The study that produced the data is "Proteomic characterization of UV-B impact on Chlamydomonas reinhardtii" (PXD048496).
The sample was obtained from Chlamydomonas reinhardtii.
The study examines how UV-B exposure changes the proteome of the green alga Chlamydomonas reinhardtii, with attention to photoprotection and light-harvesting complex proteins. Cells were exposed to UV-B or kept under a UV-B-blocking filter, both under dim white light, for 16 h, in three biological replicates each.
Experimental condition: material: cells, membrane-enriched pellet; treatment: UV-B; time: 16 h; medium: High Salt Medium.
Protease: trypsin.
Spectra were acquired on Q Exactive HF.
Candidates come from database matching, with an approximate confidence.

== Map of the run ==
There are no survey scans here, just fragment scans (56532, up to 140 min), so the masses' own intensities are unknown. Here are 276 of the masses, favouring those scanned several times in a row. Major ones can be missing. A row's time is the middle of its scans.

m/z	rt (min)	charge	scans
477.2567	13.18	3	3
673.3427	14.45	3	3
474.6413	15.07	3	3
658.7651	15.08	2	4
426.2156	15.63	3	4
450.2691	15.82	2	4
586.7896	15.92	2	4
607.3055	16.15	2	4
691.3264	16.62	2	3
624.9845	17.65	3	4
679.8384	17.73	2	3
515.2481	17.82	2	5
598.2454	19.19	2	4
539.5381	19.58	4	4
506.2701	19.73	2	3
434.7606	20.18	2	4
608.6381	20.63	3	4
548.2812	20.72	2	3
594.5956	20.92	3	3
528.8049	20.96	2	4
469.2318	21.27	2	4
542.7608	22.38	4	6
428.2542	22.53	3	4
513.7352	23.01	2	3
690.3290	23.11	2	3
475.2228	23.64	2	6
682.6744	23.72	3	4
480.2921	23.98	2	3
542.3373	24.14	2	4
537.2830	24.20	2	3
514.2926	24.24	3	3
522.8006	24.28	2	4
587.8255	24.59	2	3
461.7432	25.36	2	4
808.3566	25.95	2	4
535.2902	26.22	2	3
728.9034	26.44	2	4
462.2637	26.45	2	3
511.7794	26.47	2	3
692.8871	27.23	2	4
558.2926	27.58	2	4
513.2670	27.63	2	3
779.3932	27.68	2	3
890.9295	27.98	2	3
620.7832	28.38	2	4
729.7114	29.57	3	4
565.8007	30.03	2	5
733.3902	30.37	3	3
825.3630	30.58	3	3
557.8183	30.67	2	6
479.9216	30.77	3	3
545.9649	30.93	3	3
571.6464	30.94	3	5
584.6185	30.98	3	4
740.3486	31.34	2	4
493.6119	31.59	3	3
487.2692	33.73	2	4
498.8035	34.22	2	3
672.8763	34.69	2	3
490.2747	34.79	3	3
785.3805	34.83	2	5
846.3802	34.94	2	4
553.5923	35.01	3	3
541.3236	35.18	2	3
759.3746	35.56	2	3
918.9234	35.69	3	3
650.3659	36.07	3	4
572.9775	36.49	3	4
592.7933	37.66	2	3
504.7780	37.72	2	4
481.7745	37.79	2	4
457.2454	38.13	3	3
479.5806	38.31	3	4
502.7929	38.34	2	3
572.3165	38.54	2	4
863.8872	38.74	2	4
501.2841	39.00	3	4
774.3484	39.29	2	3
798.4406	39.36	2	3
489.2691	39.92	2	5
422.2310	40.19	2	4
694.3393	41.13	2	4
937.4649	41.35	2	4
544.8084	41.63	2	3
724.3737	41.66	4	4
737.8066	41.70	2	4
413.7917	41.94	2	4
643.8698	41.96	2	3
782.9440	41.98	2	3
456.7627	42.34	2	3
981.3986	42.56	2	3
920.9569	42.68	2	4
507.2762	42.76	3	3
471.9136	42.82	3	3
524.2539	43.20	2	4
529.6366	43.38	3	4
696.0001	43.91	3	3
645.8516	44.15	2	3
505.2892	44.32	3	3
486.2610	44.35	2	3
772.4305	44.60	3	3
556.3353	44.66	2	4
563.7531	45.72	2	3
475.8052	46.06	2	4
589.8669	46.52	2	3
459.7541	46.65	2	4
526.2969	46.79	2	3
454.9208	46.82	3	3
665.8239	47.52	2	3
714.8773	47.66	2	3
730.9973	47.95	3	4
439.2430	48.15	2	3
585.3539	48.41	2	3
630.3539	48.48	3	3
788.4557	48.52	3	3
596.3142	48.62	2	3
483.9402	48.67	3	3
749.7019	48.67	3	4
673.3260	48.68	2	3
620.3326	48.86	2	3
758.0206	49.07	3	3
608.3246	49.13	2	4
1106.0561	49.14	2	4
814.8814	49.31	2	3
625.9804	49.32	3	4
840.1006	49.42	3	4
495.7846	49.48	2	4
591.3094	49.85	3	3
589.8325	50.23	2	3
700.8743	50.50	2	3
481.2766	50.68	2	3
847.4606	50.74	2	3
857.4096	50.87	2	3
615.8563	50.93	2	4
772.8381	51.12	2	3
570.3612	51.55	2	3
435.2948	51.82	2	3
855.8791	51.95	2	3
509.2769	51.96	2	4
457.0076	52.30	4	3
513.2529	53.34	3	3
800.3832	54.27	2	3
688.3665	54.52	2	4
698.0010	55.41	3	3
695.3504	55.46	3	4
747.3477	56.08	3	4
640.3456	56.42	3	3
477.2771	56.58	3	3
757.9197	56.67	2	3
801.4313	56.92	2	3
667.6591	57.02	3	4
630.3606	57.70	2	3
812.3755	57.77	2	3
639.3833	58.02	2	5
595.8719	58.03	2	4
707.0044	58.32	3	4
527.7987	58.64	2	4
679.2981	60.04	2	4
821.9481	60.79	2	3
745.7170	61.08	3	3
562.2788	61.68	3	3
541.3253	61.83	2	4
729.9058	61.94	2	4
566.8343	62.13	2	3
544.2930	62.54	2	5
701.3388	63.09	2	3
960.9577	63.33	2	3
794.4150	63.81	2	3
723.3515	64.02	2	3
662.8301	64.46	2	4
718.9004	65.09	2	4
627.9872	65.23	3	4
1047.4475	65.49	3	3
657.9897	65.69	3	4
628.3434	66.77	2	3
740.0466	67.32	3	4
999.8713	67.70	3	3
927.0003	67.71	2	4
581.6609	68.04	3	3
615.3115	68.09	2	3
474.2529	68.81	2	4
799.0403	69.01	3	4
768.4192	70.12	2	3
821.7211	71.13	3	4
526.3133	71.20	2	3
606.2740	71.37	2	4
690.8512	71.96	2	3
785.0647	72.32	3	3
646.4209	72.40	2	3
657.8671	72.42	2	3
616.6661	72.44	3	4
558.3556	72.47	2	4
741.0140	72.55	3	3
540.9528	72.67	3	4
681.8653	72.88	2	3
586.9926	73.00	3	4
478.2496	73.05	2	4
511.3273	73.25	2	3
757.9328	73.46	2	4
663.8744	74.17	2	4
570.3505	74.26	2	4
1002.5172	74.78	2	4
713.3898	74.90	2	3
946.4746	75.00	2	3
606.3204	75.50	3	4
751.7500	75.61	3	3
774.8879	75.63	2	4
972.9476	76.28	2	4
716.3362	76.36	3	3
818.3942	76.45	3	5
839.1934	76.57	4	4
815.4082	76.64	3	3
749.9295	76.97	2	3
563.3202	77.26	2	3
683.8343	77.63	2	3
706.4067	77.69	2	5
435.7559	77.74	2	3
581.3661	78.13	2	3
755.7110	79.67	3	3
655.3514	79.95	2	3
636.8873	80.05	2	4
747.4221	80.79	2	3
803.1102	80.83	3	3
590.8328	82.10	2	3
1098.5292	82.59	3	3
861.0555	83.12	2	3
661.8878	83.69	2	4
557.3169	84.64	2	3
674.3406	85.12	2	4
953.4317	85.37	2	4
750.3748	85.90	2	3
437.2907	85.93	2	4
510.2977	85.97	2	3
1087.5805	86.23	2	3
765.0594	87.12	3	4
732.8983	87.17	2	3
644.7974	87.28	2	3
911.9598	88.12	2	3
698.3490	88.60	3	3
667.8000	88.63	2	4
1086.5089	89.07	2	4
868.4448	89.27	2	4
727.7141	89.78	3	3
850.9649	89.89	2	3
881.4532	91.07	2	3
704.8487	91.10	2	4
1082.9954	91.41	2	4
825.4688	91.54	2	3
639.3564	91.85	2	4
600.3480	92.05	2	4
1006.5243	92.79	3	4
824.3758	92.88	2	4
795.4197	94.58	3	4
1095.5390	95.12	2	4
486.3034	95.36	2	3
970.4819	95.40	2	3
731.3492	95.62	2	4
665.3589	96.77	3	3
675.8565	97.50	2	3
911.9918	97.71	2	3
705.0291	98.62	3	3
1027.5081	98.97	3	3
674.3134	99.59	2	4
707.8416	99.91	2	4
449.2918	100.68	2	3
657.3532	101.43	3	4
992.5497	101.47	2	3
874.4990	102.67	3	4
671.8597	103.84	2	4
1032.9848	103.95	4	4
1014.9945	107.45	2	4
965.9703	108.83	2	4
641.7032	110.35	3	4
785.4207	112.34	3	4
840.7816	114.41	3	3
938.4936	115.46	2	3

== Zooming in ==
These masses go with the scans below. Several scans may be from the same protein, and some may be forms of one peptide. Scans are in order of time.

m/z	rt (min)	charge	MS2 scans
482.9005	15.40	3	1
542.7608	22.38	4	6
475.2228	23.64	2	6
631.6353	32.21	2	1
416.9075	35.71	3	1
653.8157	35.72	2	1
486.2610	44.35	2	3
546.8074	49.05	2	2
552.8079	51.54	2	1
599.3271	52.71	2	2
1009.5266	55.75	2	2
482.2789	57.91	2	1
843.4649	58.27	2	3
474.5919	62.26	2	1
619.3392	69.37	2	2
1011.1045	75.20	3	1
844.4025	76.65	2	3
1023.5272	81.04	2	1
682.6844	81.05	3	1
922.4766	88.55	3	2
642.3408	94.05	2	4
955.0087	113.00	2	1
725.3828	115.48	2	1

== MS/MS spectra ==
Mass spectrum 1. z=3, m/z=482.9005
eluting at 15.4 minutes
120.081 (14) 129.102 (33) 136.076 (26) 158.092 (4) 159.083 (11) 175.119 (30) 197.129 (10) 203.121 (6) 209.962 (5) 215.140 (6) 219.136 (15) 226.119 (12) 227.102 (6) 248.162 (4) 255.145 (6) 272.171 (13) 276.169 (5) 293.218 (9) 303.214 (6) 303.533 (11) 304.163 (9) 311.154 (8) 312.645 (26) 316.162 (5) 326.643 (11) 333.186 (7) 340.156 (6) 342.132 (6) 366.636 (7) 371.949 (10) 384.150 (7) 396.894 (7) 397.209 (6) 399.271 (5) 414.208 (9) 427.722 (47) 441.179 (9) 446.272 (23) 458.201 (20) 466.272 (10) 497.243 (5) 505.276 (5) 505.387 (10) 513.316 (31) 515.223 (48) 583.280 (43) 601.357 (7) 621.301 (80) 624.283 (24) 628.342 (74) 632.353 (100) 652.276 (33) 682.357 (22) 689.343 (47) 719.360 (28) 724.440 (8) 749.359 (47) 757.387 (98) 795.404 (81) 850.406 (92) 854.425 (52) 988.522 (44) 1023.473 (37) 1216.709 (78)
Peptide call: RDADGHYWITGR (almost certain, 99%)
Source protein: Acetyl-coenzyme A synthetase (CHLRE_07g353450v5, A8JFR9)
Labelled peaks:
* 175.119 = y1
* 333.186 = y3
* 446.272 = y4
* 632.353 = y5
* 795.404 = y6
* 458.201 = b4
* 515.223 = b5
* 652.276 = b6
* 326.643 = b6++
* 158.092 = y1-NH3
* 316.162 = y3-NH3
* 441.179 = b4-NH3
* 624.283 = a6
* 136.076 = imm(Y)

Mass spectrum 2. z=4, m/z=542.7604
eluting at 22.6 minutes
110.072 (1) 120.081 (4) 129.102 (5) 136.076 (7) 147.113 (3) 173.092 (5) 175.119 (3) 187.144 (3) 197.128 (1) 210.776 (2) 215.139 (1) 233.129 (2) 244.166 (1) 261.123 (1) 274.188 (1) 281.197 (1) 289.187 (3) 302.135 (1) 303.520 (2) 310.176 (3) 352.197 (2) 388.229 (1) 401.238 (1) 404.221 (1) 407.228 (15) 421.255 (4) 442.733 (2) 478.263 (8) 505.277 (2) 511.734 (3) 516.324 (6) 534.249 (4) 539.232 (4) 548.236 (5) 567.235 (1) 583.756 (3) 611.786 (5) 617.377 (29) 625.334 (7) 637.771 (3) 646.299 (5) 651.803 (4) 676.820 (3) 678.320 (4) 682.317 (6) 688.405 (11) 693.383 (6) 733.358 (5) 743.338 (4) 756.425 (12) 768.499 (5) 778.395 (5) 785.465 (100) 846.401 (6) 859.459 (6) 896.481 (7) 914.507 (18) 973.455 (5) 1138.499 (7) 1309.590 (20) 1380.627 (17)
Peptide call: TLHGDHERFESAYFAPYK (almost certain, 99%)
Source protein: Acetyl-coenzyme A synthetase (CHLRE_07g353450v5, A8JFR9)
Labelled peaks:
* 147.113 = y1
* 310.176 = y2
* 407.228 = y3
* 478.263 = y4
* 625.334 = y5
* 215.139 = b2
* 352.197 = b3
* 611.786 = b10++
* 1309.590 = b11
* 1380.627 = b12
* 129.102 = y1-H2O
* 197.128 = b2-H2O
* 646.299 = b11-H2O++
* 187.144 = a2
* 110.072 = imm(H)
* 120.081 = imm(F)
* 136.076 = imm(Y)

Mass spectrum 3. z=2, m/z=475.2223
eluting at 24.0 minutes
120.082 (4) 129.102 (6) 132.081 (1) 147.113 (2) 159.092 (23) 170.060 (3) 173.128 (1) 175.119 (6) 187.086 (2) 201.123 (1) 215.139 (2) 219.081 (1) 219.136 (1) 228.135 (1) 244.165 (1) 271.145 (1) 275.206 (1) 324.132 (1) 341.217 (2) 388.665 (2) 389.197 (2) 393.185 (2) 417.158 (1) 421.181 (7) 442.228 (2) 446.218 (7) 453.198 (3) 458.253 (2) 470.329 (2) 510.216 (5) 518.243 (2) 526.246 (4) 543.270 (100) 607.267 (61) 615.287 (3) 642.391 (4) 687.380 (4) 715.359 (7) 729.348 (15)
Peptide call: GVWPGMM(ox)R (about even, 50%); GVWPGM(ox)MR (about even, 45%)
Localization is not certain.
Source protein: Acetyl-coenzyme A synthetase (CHLRE_07g353450v5, A8JFR9)
Labelled peaks (first sequence):
* 175.119 = y1
* 453.198 = y3
* 510.216 = y4
* 607.267 = y5
* 389.197 = y3-CH4SO
* 446.218 = y4-CH4SO
* 543.270 = y5-CH4SO
* 729.348 = y6-CH4SO
* 388.665 = y6-NH3++
* 129.102 = a2
* 159.092 = imm(W)

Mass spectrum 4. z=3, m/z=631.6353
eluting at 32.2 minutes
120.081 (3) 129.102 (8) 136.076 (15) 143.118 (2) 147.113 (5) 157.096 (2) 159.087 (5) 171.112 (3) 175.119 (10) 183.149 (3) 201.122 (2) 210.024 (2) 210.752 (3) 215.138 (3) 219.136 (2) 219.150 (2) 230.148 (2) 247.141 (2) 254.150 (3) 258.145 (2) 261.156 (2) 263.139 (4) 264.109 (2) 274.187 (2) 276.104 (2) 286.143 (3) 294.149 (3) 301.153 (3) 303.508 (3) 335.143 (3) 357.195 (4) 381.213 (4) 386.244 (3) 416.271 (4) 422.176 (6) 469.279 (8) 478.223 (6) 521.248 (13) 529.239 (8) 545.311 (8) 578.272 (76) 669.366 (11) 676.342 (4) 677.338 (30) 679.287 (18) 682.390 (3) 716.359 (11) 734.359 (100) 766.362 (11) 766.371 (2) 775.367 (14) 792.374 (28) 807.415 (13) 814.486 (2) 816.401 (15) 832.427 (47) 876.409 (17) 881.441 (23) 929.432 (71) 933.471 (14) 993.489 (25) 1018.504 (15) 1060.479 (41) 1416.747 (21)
Peptide call: GVVHC(cam)VGGYMVGVGVSC(cam)R (almost certain, 99%)
Source protein: Acetyl-coenzyme A synthetase (CHLRE_07g353450v5, A8JFR9)
Labelled peaks:
* 175.119 = y1
* 335.143 = y2
* 422.176 = y3
* 521.248 = y4
* 578.272 = y5
* 677.338 = y6
* 734.359 = y7
* 157.096 = b2
* 766.371 = b8
* 929.432 = b9
* 1060.479 = b10
* 716.359 = y7-H2O
* 816.401 = y8-NH3
* 129.102 = a2
* 136.076 = imm(Y)

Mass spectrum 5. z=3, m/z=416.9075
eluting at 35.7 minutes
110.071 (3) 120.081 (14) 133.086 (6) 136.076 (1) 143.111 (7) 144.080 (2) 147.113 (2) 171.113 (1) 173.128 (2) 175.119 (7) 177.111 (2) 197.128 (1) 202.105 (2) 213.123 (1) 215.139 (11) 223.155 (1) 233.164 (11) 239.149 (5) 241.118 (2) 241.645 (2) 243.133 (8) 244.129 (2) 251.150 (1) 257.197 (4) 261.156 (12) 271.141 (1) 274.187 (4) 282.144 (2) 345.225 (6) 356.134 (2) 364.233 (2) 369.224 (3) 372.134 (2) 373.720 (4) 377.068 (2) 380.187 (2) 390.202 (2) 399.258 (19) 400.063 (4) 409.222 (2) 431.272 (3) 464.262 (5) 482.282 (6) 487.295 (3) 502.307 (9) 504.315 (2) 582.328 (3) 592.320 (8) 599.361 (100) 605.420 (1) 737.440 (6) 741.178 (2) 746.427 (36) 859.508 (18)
Peptide call: FIEIFPAQKR (almost certain, 99%)
Source protein: RRM domain-containing protein (CHLRE_17g741850v5, A8JE98)
Labelled peaks:
* 175.119 = y1
* 431.272 = y3
* 502.307 = y4
* 599.361 = y5
* 746.427 = y6
* 373.720 = y6++
* 859.508 = y7
* 261.156 = b2
* 390.202 = b3
* 582.328 = y5-NH3
* 233.164 = a2
* 215.139 = internal IE-CO
* 243.133 = internal IE
* 120.081 = imm(F)

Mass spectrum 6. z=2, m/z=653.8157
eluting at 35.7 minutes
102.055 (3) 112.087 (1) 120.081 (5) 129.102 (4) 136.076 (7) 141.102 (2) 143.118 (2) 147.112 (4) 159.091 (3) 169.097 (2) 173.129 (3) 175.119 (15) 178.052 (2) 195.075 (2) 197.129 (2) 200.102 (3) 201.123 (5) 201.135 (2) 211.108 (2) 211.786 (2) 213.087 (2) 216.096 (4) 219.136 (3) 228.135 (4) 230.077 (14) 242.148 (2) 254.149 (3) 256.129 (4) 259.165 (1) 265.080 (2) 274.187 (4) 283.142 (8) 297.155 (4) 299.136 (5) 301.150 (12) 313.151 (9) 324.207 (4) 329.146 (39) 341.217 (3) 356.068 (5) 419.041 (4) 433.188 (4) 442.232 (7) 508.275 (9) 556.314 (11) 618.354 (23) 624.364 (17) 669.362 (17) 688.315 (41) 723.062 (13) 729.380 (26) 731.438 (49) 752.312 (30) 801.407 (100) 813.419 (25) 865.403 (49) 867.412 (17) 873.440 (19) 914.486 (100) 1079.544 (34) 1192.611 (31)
Peptide call: (fo)-SNVIINC(cam)VGM(ox)R (highly likely, 90%)
Source protein: Putative NADH:ubiquinone oxidoreductase 39 kDa subunit (CHLRE_10g434450v5, Q6V506)
Labelled peaks:
* 175.119 = y1
* 752.312 = y6
* 865.403 = y7
* 230.077 = b2
* 329.146 = b3
* 442.232 = b4
* 669.362 = b6
* 688.315 = y6-CH4SO
* 801.407 = y7-CH4SO
* 914.486 = y8-CH4SO
* 301.150 = a3
* 341.217 = internal IIN
* 112.087 = imm(R-NH3)

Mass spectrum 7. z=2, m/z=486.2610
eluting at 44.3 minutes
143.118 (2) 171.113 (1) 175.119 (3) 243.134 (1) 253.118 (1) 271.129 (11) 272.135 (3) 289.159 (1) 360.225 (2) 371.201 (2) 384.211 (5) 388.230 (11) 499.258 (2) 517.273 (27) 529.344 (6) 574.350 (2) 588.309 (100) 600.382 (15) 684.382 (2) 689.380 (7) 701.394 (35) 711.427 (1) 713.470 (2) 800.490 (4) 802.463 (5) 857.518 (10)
Peptide call: (fo)-ELLAEVNR (highly likely, 85%)
Source protein: Acetyl-coenzyme A synthetase (CHLRE_07g353450v5, A8JFR9)
Labelled peaks:
* 175.119 = y1
* 289.159 = y2
* 388.230 = y3
* 517.273 = y4
* 588.309 = y5
* 701.394 = y6
* 271.129 = b2
* 384.211 = b3
* 272.135 = y2-NH3
* 371.201 = y3-NH3
* 499.258 = y4-H2O
* 253.118 = b2-H2O
* 243.134 = a2

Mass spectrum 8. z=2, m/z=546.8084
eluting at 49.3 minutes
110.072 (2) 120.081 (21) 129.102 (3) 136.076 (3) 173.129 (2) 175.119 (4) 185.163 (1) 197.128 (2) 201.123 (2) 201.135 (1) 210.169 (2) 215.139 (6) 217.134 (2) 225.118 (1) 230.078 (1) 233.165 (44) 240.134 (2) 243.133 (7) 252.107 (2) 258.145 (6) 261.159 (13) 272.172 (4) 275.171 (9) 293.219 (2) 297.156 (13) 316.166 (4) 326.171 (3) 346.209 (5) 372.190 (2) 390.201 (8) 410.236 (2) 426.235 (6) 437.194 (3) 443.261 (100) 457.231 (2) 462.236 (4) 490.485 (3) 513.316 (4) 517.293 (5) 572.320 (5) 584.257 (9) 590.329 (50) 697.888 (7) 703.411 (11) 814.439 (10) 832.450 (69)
Compared with scan 5, this peptide measures about 156.10 Da lighter. Recurring here: scan 5's b2 and b3. Moved by the same mass: scan 5's y3 to 275.171 (y2 here), y4 to 346.209 (y3 here), y5 to 443.261 (y4 here), y6 to 590.329 (y5 here), y7 to 703.411 (y6 here).
Peptide call: FIEIFPAQK (almost certain, 99%)
Source protein: RRM domain-containing protein (CHLRE_17g741850v5, A8JE98)
Labelled peaks:
* 275.171 = y2
* 346.209 = y3
* 443.261 = y4
* 590.329 = y5
* 703.411 = y6
* 832.450 = y7
* 261.159 = b2
* 390.201 = b3
* 129.102 = y1-H2O
* 258.145 = y2-NH3
* 426.235 = y4-NH3
* 814.439 = y7-H2O
* 372.190 = b3-H2O
* 233.165 = a2
* 215.139 = internal IE-CO
* 243.133 = internal IE
* 297.156 = internal PAQ
* 316.166 = internal FPA
* 120.081 = imm(F)

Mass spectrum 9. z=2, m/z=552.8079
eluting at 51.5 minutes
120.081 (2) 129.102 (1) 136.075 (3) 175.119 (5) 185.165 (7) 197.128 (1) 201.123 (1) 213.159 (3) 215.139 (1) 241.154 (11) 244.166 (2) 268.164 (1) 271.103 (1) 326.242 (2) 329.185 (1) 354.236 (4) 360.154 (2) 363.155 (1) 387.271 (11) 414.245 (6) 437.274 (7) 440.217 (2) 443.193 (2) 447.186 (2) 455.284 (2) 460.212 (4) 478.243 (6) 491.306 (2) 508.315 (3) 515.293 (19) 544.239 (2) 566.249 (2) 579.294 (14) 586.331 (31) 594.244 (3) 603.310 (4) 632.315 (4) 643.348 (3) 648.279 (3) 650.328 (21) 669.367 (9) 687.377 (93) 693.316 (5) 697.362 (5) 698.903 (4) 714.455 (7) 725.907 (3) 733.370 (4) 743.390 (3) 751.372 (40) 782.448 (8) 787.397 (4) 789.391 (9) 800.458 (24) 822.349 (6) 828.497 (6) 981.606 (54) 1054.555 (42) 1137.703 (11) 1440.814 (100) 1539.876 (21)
Peptide call: (fo)-VLLTATGVM(ox)R (highly likely, 90%)
Source protein: Acetyl-coenzyme A synthetase (CHLRE_07g353450v5, A8JFR9)
Labelled peaks:
* 175.119 = y1
* 478.243 = y4
* 579.294 = y5
* 650.328 = y6
* 751.372 = y7
* 241.154 = b2
* 354.236 = b3
* 455.284 = b4
* 414.245 = y4-CH4SO
* 515.293 = y5-CH4SO
* 586.331 = y6-CH4SO
* 632.315 = y6-H2O
* 687.377 = y7-CH4SO
* 733.370 = y7-H2O
* 800.458 = y8-CH4SO
* 437.274 = b4-H2O
* 508.315 = b5-H2O
* 213.159 = a2
* 326.242 = a3

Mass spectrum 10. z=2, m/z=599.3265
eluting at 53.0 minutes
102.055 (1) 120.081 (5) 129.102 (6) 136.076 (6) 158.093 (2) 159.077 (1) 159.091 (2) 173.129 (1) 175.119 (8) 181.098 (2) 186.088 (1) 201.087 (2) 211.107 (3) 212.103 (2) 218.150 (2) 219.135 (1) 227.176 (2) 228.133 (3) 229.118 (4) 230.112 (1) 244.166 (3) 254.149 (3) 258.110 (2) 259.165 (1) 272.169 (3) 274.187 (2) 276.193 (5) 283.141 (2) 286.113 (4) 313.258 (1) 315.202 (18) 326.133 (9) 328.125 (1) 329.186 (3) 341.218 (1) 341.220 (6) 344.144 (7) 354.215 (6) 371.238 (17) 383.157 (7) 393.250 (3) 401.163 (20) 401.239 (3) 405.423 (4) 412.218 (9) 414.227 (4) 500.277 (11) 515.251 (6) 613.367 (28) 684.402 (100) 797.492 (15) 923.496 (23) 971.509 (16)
Peptide call: (fo)-VTDGLAIEPVR (highly likely, 90%)
Source protein: Putative NADH:ubiquinone oxidoreductase 39 kDa subunit (CHLRE_10g434450v5, Q6V506)
Labelled peaks:
* 175.119 = y1
* 274.187 = y2
* 371.238 = y3
* 500.277 = y4
* 613.367 = y5
* 684.402 = y6
* 797.492 = y7
* 229.118 = b2
* 344.144 = b3
* 401.163 = b4
* 158.093 = y1-NH3
* 354.215 = y3-NH3
* 211.107 = b2-H2O
* 326.133 = b3-H2O
* 383.157 = b4-H2O
* 102.055 = imm(E)

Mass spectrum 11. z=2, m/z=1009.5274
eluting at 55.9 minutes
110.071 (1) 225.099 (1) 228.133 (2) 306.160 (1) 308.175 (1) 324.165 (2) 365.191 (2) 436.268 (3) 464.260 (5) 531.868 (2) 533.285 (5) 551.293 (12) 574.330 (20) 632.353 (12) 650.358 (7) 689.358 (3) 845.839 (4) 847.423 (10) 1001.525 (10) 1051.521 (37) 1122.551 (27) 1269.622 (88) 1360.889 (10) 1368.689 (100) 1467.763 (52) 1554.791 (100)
Peptide call: VGAVHSVVFAGFSADSLAQR (almost certain, 99%)
Source protein: Acetyl-coenzyme A synthetase (CHLRE_07g353450v5, A8JFR9)
Labelled peaks:
* 574.330 = y5
* 689.358 = y6
* 847.423 = y8
* 1051.521 = y10
* 1122.551 = y11
* 1269.622 = y12
* 1368.689 = y13
* 1467.763 = y14
* 1554.791 = y15
* 228.133 = b3
* 464.260 = b5
* 551.293 = b6
* 650.358 = b7
* 533.285 = b6-H2O
* 632.353 = b7-H2O
* 436.268 = a5
* 225.099 = internal HS
* 324.165 = internal VHS
* 365.191 = internal GAVH
* 110.071 = imm(H)

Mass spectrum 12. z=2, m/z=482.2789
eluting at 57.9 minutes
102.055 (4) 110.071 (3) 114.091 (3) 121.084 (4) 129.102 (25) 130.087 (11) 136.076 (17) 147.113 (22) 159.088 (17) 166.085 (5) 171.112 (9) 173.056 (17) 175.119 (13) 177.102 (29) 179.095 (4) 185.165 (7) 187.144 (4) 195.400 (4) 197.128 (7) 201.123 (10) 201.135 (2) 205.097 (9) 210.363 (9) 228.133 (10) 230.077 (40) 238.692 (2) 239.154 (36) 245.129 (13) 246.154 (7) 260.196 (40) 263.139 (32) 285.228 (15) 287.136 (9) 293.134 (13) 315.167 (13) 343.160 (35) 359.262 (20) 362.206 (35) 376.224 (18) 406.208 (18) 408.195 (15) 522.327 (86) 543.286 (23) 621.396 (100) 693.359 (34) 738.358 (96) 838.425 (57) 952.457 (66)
Peptide call: (fo)-SGGLVYVLK (highly likely, 90%)
Source protein: Uncharacterized protein (CHLRE_02g142206v5, A0A2K3E4D4)
Labelled peaks:
* 147.113 = y1
* 260.196 = y2
* 359.262 = y3
* 522.327 = y4
* 621.396 = y5
* 173.056 = b2
* 230.077 = b3
* 343.160 = b4
* 129.102 = y1-H2O
* 130.087 = y1-NH3
* 315.167 = a4
* 228.133 = internal GGL
* 362.206 = internal VYV
* 376.224 = internal LVY
* 136.076 = imm(Y)

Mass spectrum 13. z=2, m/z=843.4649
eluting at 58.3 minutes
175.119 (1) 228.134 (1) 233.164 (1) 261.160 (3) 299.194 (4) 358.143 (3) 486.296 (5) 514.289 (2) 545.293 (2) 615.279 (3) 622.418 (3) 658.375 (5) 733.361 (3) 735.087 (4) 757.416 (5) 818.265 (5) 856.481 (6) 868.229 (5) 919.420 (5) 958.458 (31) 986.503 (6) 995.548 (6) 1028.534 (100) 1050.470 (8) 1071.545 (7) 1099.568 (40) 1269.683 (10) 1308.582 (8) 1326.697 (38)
Peptide call: IFVGGLAPTVDEAQLR (highly likely, 90%)
Source protein: RRM domain-containing protein (CHLRE_07g330300v5, A0A2K3DJU4)
Labelled peaks:
* 175.119 = y1
* 1028.534 = y9
* 1099.568 = y10
* 1269.683 = y12
* 1326.697 = y13
* 261.160 = b2
* 856.481 = b9
* 233.164 = a2
* 228.134 = internal GGL

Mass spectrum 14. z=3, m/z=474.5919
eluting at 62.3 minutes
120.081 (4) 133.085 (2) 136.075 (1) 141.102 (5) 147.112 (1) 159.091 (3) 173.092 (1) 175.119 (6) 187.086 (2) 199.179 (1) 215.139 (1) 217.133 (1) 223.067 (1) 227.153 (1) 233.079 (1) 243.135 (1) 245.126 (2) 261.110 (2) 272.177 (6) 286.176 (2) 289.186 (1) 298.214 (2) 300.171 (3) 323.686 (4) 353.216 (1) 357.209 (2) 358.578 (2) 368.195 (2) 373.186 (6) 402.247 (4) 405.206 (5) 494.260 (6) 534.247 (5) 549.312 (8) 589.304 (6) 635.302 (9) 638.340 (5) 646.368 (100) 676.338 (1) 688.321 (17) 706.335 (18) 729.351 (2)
Peptide call: TALIAFVATETER (almost certain, 99%)
Source protein: Uncharacterized protein (CHLRE_02g142206v5, A0A2K3E4D4)
Labelled peaks:
* 175.119 = y1
* 405.206 = y3
* 534.247 = y4
* 635.302 = y5
* 706.335 = y6
* 173.092 = b2
* 286.176 = b3
* 688.321 = y6-H2O
* 298.214 = internal ALI
* 120.081 = imm(F)

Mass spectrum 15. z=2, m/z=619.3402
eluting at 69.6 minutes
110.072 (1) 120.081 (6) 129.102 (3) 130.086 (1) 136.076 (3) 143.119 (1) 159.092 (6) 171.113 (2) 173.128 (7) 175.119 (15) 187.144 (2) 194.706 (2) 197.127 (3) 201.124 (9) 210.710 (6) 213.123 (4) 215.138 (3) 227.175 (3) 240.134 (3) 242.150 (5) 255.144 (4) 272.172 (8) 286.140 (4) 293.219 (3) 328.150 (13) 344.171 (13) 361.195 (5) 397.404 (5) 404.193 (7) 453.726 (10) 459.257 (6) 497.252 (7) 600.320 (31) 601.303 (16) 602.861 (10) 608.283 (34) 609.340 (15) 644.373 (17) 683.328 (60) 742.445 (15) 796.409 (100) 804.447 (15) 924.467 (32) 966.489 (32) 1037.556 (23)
Peptide call: SLLQLGD(-h2o)AWPR (highly likely, 85%)
Source protein: Acetyl-coenzyme A synthetase (CHLRE_07g353450v5, A8JFR9)
Labelled peaks:
* 175.119 = y1
* 272.172 = y2
* 683.328 = y6
* 796.409 = y7
* 924.467 = y8
* 1037.556 = y9
* 201.124 = b2
* 255.144 = y2-NH3
* 173.128 = a2
* 143.119 = internal LG-CO
* 171.113 = internal LG
* 227.175 = internal LL
* 242.150 = internal LQ
* 159.092 = imm(W)

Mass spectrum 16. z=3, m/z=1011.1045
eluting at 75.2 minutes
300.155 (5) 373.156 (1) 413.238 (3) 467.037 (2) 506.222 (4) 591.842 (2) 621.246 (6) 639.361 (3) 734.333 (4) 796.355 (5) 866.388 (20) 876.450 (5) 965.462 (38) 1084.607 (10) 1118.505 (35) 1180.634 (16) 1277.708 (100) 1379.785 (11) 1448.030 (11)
Peptide call: DVWWHAAVPM(ox)QSAEC(cam)EPTWLDSEDR (highly likely, 90%)
Source protein: Acetyl-coenzyme A synthetase (CHLRE_07g353450v5, A8JFR9)
Labelled peaks:
* 506.222 = y4
* 621.246 = y5
* 734.333 = y6
* 1118.505 = y9
* 866.388 = b7
* 965.462 = b8
* 373.156 = internal PM(ox)Q

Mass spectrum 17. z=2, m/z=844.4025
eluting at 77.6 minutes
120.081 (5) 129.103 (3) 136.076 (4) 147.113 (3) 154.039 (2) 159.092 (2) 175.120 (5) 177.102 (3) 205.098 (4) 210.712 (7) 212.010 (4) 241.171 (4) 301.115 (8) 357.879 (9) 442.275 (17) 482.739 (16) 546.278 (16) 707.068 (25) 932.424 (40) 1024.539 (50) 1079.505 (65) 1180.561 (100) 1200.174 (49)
Peptide call: GFGFVTFAEEEAVER (highly likely, 90%)
Source protein: RRM domain-containing protein (CHLRE_07g330300v5, A0A2K3DJU4)
Labelled peaks:
* 175.120 = y1
* 932.424 = y8
* 1079.505 = y9
* 1180.561 = y10
* 205.098 = b2
* 177.102 = a2
* 120.081 = imm(F)

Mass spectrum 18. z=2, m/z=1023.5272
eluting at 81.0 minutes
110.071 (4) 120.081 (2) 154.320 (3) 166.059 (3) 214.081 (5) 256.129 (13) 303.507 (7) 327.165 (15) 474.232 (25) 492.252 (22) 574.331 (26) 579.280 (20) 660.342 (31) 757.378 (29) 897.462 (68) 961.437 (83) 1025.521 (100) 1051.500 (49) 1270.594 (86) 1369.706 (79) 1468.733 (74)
Peptide call: (fo)-VGAVHSVVFAGFSADSLAQR (less likely, 30%)
Source protein: Acetyl-coenzyme A synthetase (CHLRE_07g353450v5, A8JFR9), if the peptide is right
Labelled peaks:
* 574.331 = y5
* 1051.500 = y10
* 256.129 = b3
* 492.252 = b5
* 579.280 = b6
* 660.342 = b7-H2O
* 110.071 = imm(H)
* 120.081 = imm(F)

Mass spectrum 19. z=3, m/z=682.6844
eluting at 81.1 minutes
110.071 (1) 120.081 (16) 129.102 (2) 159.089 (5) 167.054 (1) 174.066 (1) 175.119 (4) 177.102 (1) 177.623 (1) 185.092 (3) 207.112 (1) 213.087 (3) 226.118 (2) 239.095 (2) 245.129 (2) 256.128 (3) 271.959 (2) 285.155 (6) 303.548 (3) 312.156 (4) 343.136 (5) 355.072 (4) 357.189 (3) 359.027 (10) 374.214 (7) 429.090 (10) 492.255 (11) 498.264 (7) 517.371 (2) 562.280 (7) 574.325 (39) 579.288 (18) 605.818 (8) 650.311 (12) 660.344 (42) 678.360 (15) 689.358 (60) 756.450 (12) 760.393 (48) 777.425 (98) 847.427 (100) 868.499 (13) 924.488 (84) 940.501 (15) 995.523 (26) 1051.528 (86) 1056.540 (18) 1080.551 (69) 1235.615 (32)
Compared with scan 11, this peptide measures about 27.99 Da heavier. Recurring here: that scan's y5, y6, y8 and y10. Moved by the same mass: that scan's b3 to 256.128, b5 to 492.255, b6 to 579.288, b7 to 678.360.
Peptide call: (fo)-VGAVHSVVFAGFSADSLAQR (more likely than not, 80%)
Source protein: Acetyl-coenzyme A synthetase (CHLRE_07g353450v5, A8JFR9), if the peptide is right
Labelled peaks:
* 175.119 = y1
* 374.214 = y3
* 574.325 = y5
* 689.358 = y6
* 760.393 = y7
* 847.427 = y8
* 1051.528 = y10
* 185.092 = b2
* 256.128 = b3
* 492.255 = b5
* 579.288 = b6
* 678.360 = b7
* 777.425 = b8
* 924.488 = b9
* 995.523 = b10
* 498.264 = b10++
* 357.189 = y3-NH3
* 660.344 = b7-H2O
* 110.071 = imm(H)
* 120.081 = imm(F)

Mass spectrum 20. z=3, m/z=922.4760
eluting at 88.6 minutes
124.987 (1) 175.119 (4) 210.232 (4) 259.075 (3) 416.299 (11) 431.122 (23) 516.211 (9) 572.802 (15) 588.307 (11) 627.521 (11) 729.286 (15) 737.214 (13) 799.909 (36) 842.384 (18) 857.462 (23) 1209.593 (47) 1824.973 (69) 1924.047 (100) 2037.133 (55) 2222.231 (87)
Peptide call: (pyro)-QM(ox)GDLGQIVLLPELDIRNDDDIKR (highly likely, 90%)
Source protein: Putative NADH:ubiquinone oxidoreductase 39 kDa subunit (CHLRE_10g434450v5, Q6V506)
Labelled peaks:
* 175.119 = y1
* 416.299 = y3
* 572.802 = y9++
* 799.909 = y13++
* 1824.973 = y15
* 1924.047 = y16
* 2037.133 = y17
* 2222.231 = y19
* 259.075 = b2
* 431.122 = b4
* 729.286 = b7

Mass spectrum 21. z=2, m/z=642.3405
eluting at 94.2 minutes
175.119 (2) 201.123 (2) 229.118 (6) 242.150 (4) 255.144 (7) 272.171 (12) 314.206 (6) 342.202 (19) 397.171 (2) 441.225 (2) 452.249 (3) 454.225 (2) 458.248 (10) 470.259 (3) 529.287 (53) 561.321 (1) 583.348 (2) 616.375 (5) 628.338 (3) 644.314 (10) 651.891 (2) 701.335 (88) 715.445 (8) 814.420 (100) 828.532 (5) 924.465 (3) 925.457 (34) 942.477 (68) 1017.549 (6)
Peptide call: (fo)-SLLQLGDAWPR (highly likely, 85%)
Source protein: Acetyl-coenzyme A synthetase (CHLRE_07g353450v5, A8JFR9)
Labelled peaks:
* 175.119 = y1
* 272.171 = y2
* 458.248 = y3
* 529.287 = y4
* 644.314 = y5
* 701.335 = y6
* 814.420 = y7
* 942.477 = y8
* 229.118 = b2
* 342.202 = b3
* 470.259 = b4
* 583.348 = b5
* 255.144 = y2-NH3
* 441.225 = y3-NH3
* 924.465 = y8-H2O
* 925.457 = y8-NH3
* 452.249 = b4-H2O
* 201.123 = a2
* 314.206 = a3
* 242.150 = internal LQ

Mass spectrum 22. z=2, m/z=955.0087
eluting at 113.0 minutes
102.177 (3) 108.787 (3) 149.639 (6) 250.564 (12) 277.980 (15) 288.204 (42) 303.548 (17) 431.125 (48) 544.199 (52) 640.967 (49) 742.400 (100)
Peptide call: (pyro)-QM(ox)GDLGQIVLLPELDIR (highly likely, 90%)
Source protein: Putative NADH:ubiquinone oxidoreductase 39 kDa subunit (CHLRE_10g434450v5, Q6V506)
Labelled peaks:
* 288.204 = y2
* 742.400 = y6
* 431.125 = b4
* 544.199 = b5

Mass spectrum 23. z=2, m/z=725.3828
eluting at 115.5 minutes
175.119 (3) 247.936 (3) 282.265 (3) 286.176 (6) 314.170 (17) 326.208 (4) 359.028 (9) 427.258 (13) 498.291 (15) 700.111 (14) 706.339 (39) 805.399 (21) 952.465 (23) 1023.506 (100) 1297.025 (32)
Compared with scan 14, this peptide measures about 28.00 Da heavier. The peaks in common include scan 14's y1 and y6. Moved by the same mass: scan 14's b3 to 314.170.
Peptide call: (fo)-TALIAFVATETER (highly likely, 90%)
Source protein: Uncharacterized protein (CHLRE_02g142206v5, A0A2K3E4D4)
Labelled peaks:
* 175.119 = y1
* 706.339 = y6
* 805.399 = y7
* 952.465 = y8
* 1023.506 = y9
* 314.170 = b3
* 427.258 = b4
* 498.291 = b5
* 286.176 = a3

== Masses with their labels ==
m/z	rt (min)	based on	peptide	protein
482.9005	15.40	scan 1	RDADGHYWITGR	Acetyl-coenzyme A synthetase (A8JFR9)
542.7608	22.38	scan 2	TLHGDHERFESAYFAPYK	Acetyl-coenzyme A synthetase (A8JFR9)
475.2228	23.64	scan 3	GVWPGMM(ox)R (site uncertain)	Acetyl-coenzyme A synthetase (A8JFR9)
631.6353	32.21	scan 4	GVVHC(cam)VGGYMVGVGVSC(cam)R	Acetyl-coenzyme A synthetase (A8JFR9)
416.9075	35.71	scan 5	FIEIFPAQKR	RRM domain-containing protein (A8JE98)
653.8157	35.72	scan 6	(fo)-SNVIINC(cam)VGM(ox)R	Putative NADH:ubiquinone oxidoreductase 39 kDa subunit (Q6V506)
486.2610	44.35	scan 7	(fo)-ELLAEVNR	Acetyl-coenzyme A synthetase (A8JFR9)
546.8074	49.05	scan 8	FIEIFPAQK	RRM domain-containing protein (A8JE98)
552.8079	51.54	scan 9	(fo)-VLLTATGVM(ox)R	Acetyl-coenzyme A synthetase (A8JFR9)
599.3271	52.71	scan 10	(fo)-VTDGLAIEPVR	Putative NADH:ubiquinone oxidoreductase 39 kDa subunit (Q6V506)
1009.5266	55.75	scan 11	VGAVHSVVFAGFSADSLAQR	Acetyl-coenzyme A synthetase (A8JFR9)
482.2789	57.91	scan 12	(fo)-SGGLVYVLK	Uncharacterized protein (A0A2K3E4D4)
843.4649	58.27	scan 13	IFVGGLAPTVDEAQLR	RRM domain-containing protein (A0A2K3DJU4)
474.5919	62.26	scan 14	TALIAFVATETER	Uncharacterized protein (A0A2K3E4D4)
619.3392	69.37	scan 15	SLLQLGD(-h2o)AWPR	Acetyl-coenzyme A synthetase (A8JFR9)
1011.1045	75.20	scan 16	DVWWHAAVPM(ox)QSAEC(cam)EPTWLDSEDR	Acetyl-coenzyme A synthetase (A8JFR9)
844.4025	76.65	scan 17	GFGFVTFAEEEAVER	RRM domain-containing protein (A0A2K3DJU4)
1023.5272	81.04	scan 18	(fo)-VGAVHSVVFAGFSADSLAQR (only a guess)	Acetyl-coenzyme A synthetase (A8JFR9), if the peptide is right
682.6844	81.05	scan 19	(fo)-VGAVHSVVFAGFSADSLAQR (uncertain)	Acetyl-coenzyme A synthetase (A8JFR9), if the peptide is right
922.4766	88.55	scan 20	(pyro)-QM(ox)GDLGQIVLLPELDIRNDDDIKR	Putative NADH:ubiquinone oxidoreductase 39 kDa subunit (Q6V506)
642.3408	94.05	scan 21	(fo)-SLLQLGDAWPR	Acetyl-coenzyme A synthetase (A8JFR9)
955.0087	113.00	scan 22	(pyro)-QM(ox)GDLGQIVLLPELDIR	Putative NADH:ubiquinone oxidoreductase 39 kDa subunit (Q6V506)
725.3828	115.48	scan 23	(fo)-TALIAFVATETER	Uncharacterized protein (A0A2K3E4D4)

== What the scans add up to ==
- Scans 1, 2, 3, 4, 7, 9, 11, 15, 16 and 21: 9 peptides of Acetyl-coenzyme A synthetase (CHLRE_07g353450v5, A8JFR9). These scans cover residues 123-130, 166-185, 193-202, 251-275, 290-307, 380-390, 488-513 and 524-535 of its 667 residues. Scans 18 and 19 may belong here too.
- Scans 5 and 8: 2 peptides of RRM domain-containing protein (CHLRE_17g741850v5, A8JE98). These scans cover residues 93-102 of its 295 residues.
- Scans 6, 10, 20 and 22: 4 peptides of Putative NADH:ubiquinone oxidoreductase 39 kDa subunit (CHLRE_10g434450v5, Q6V506). These scans cover residues 96-119, 124-134 and 356-366 of its 397 residues.
- Scans 12, 14 and 23: 2 peptides of Uncharacterized protein (CHLRE_02g142206v5, A0A2K3E4D4). These scans cover residues 173-185 and 263-271 of its 302 residues.
- Scans 13 and 17: 2 peptides of RRM domain-containing protein (CHLRE_07g330300v5, A0A2K3DJU4). These scans cover residues 109-124 and 149-163 of its 454 residues.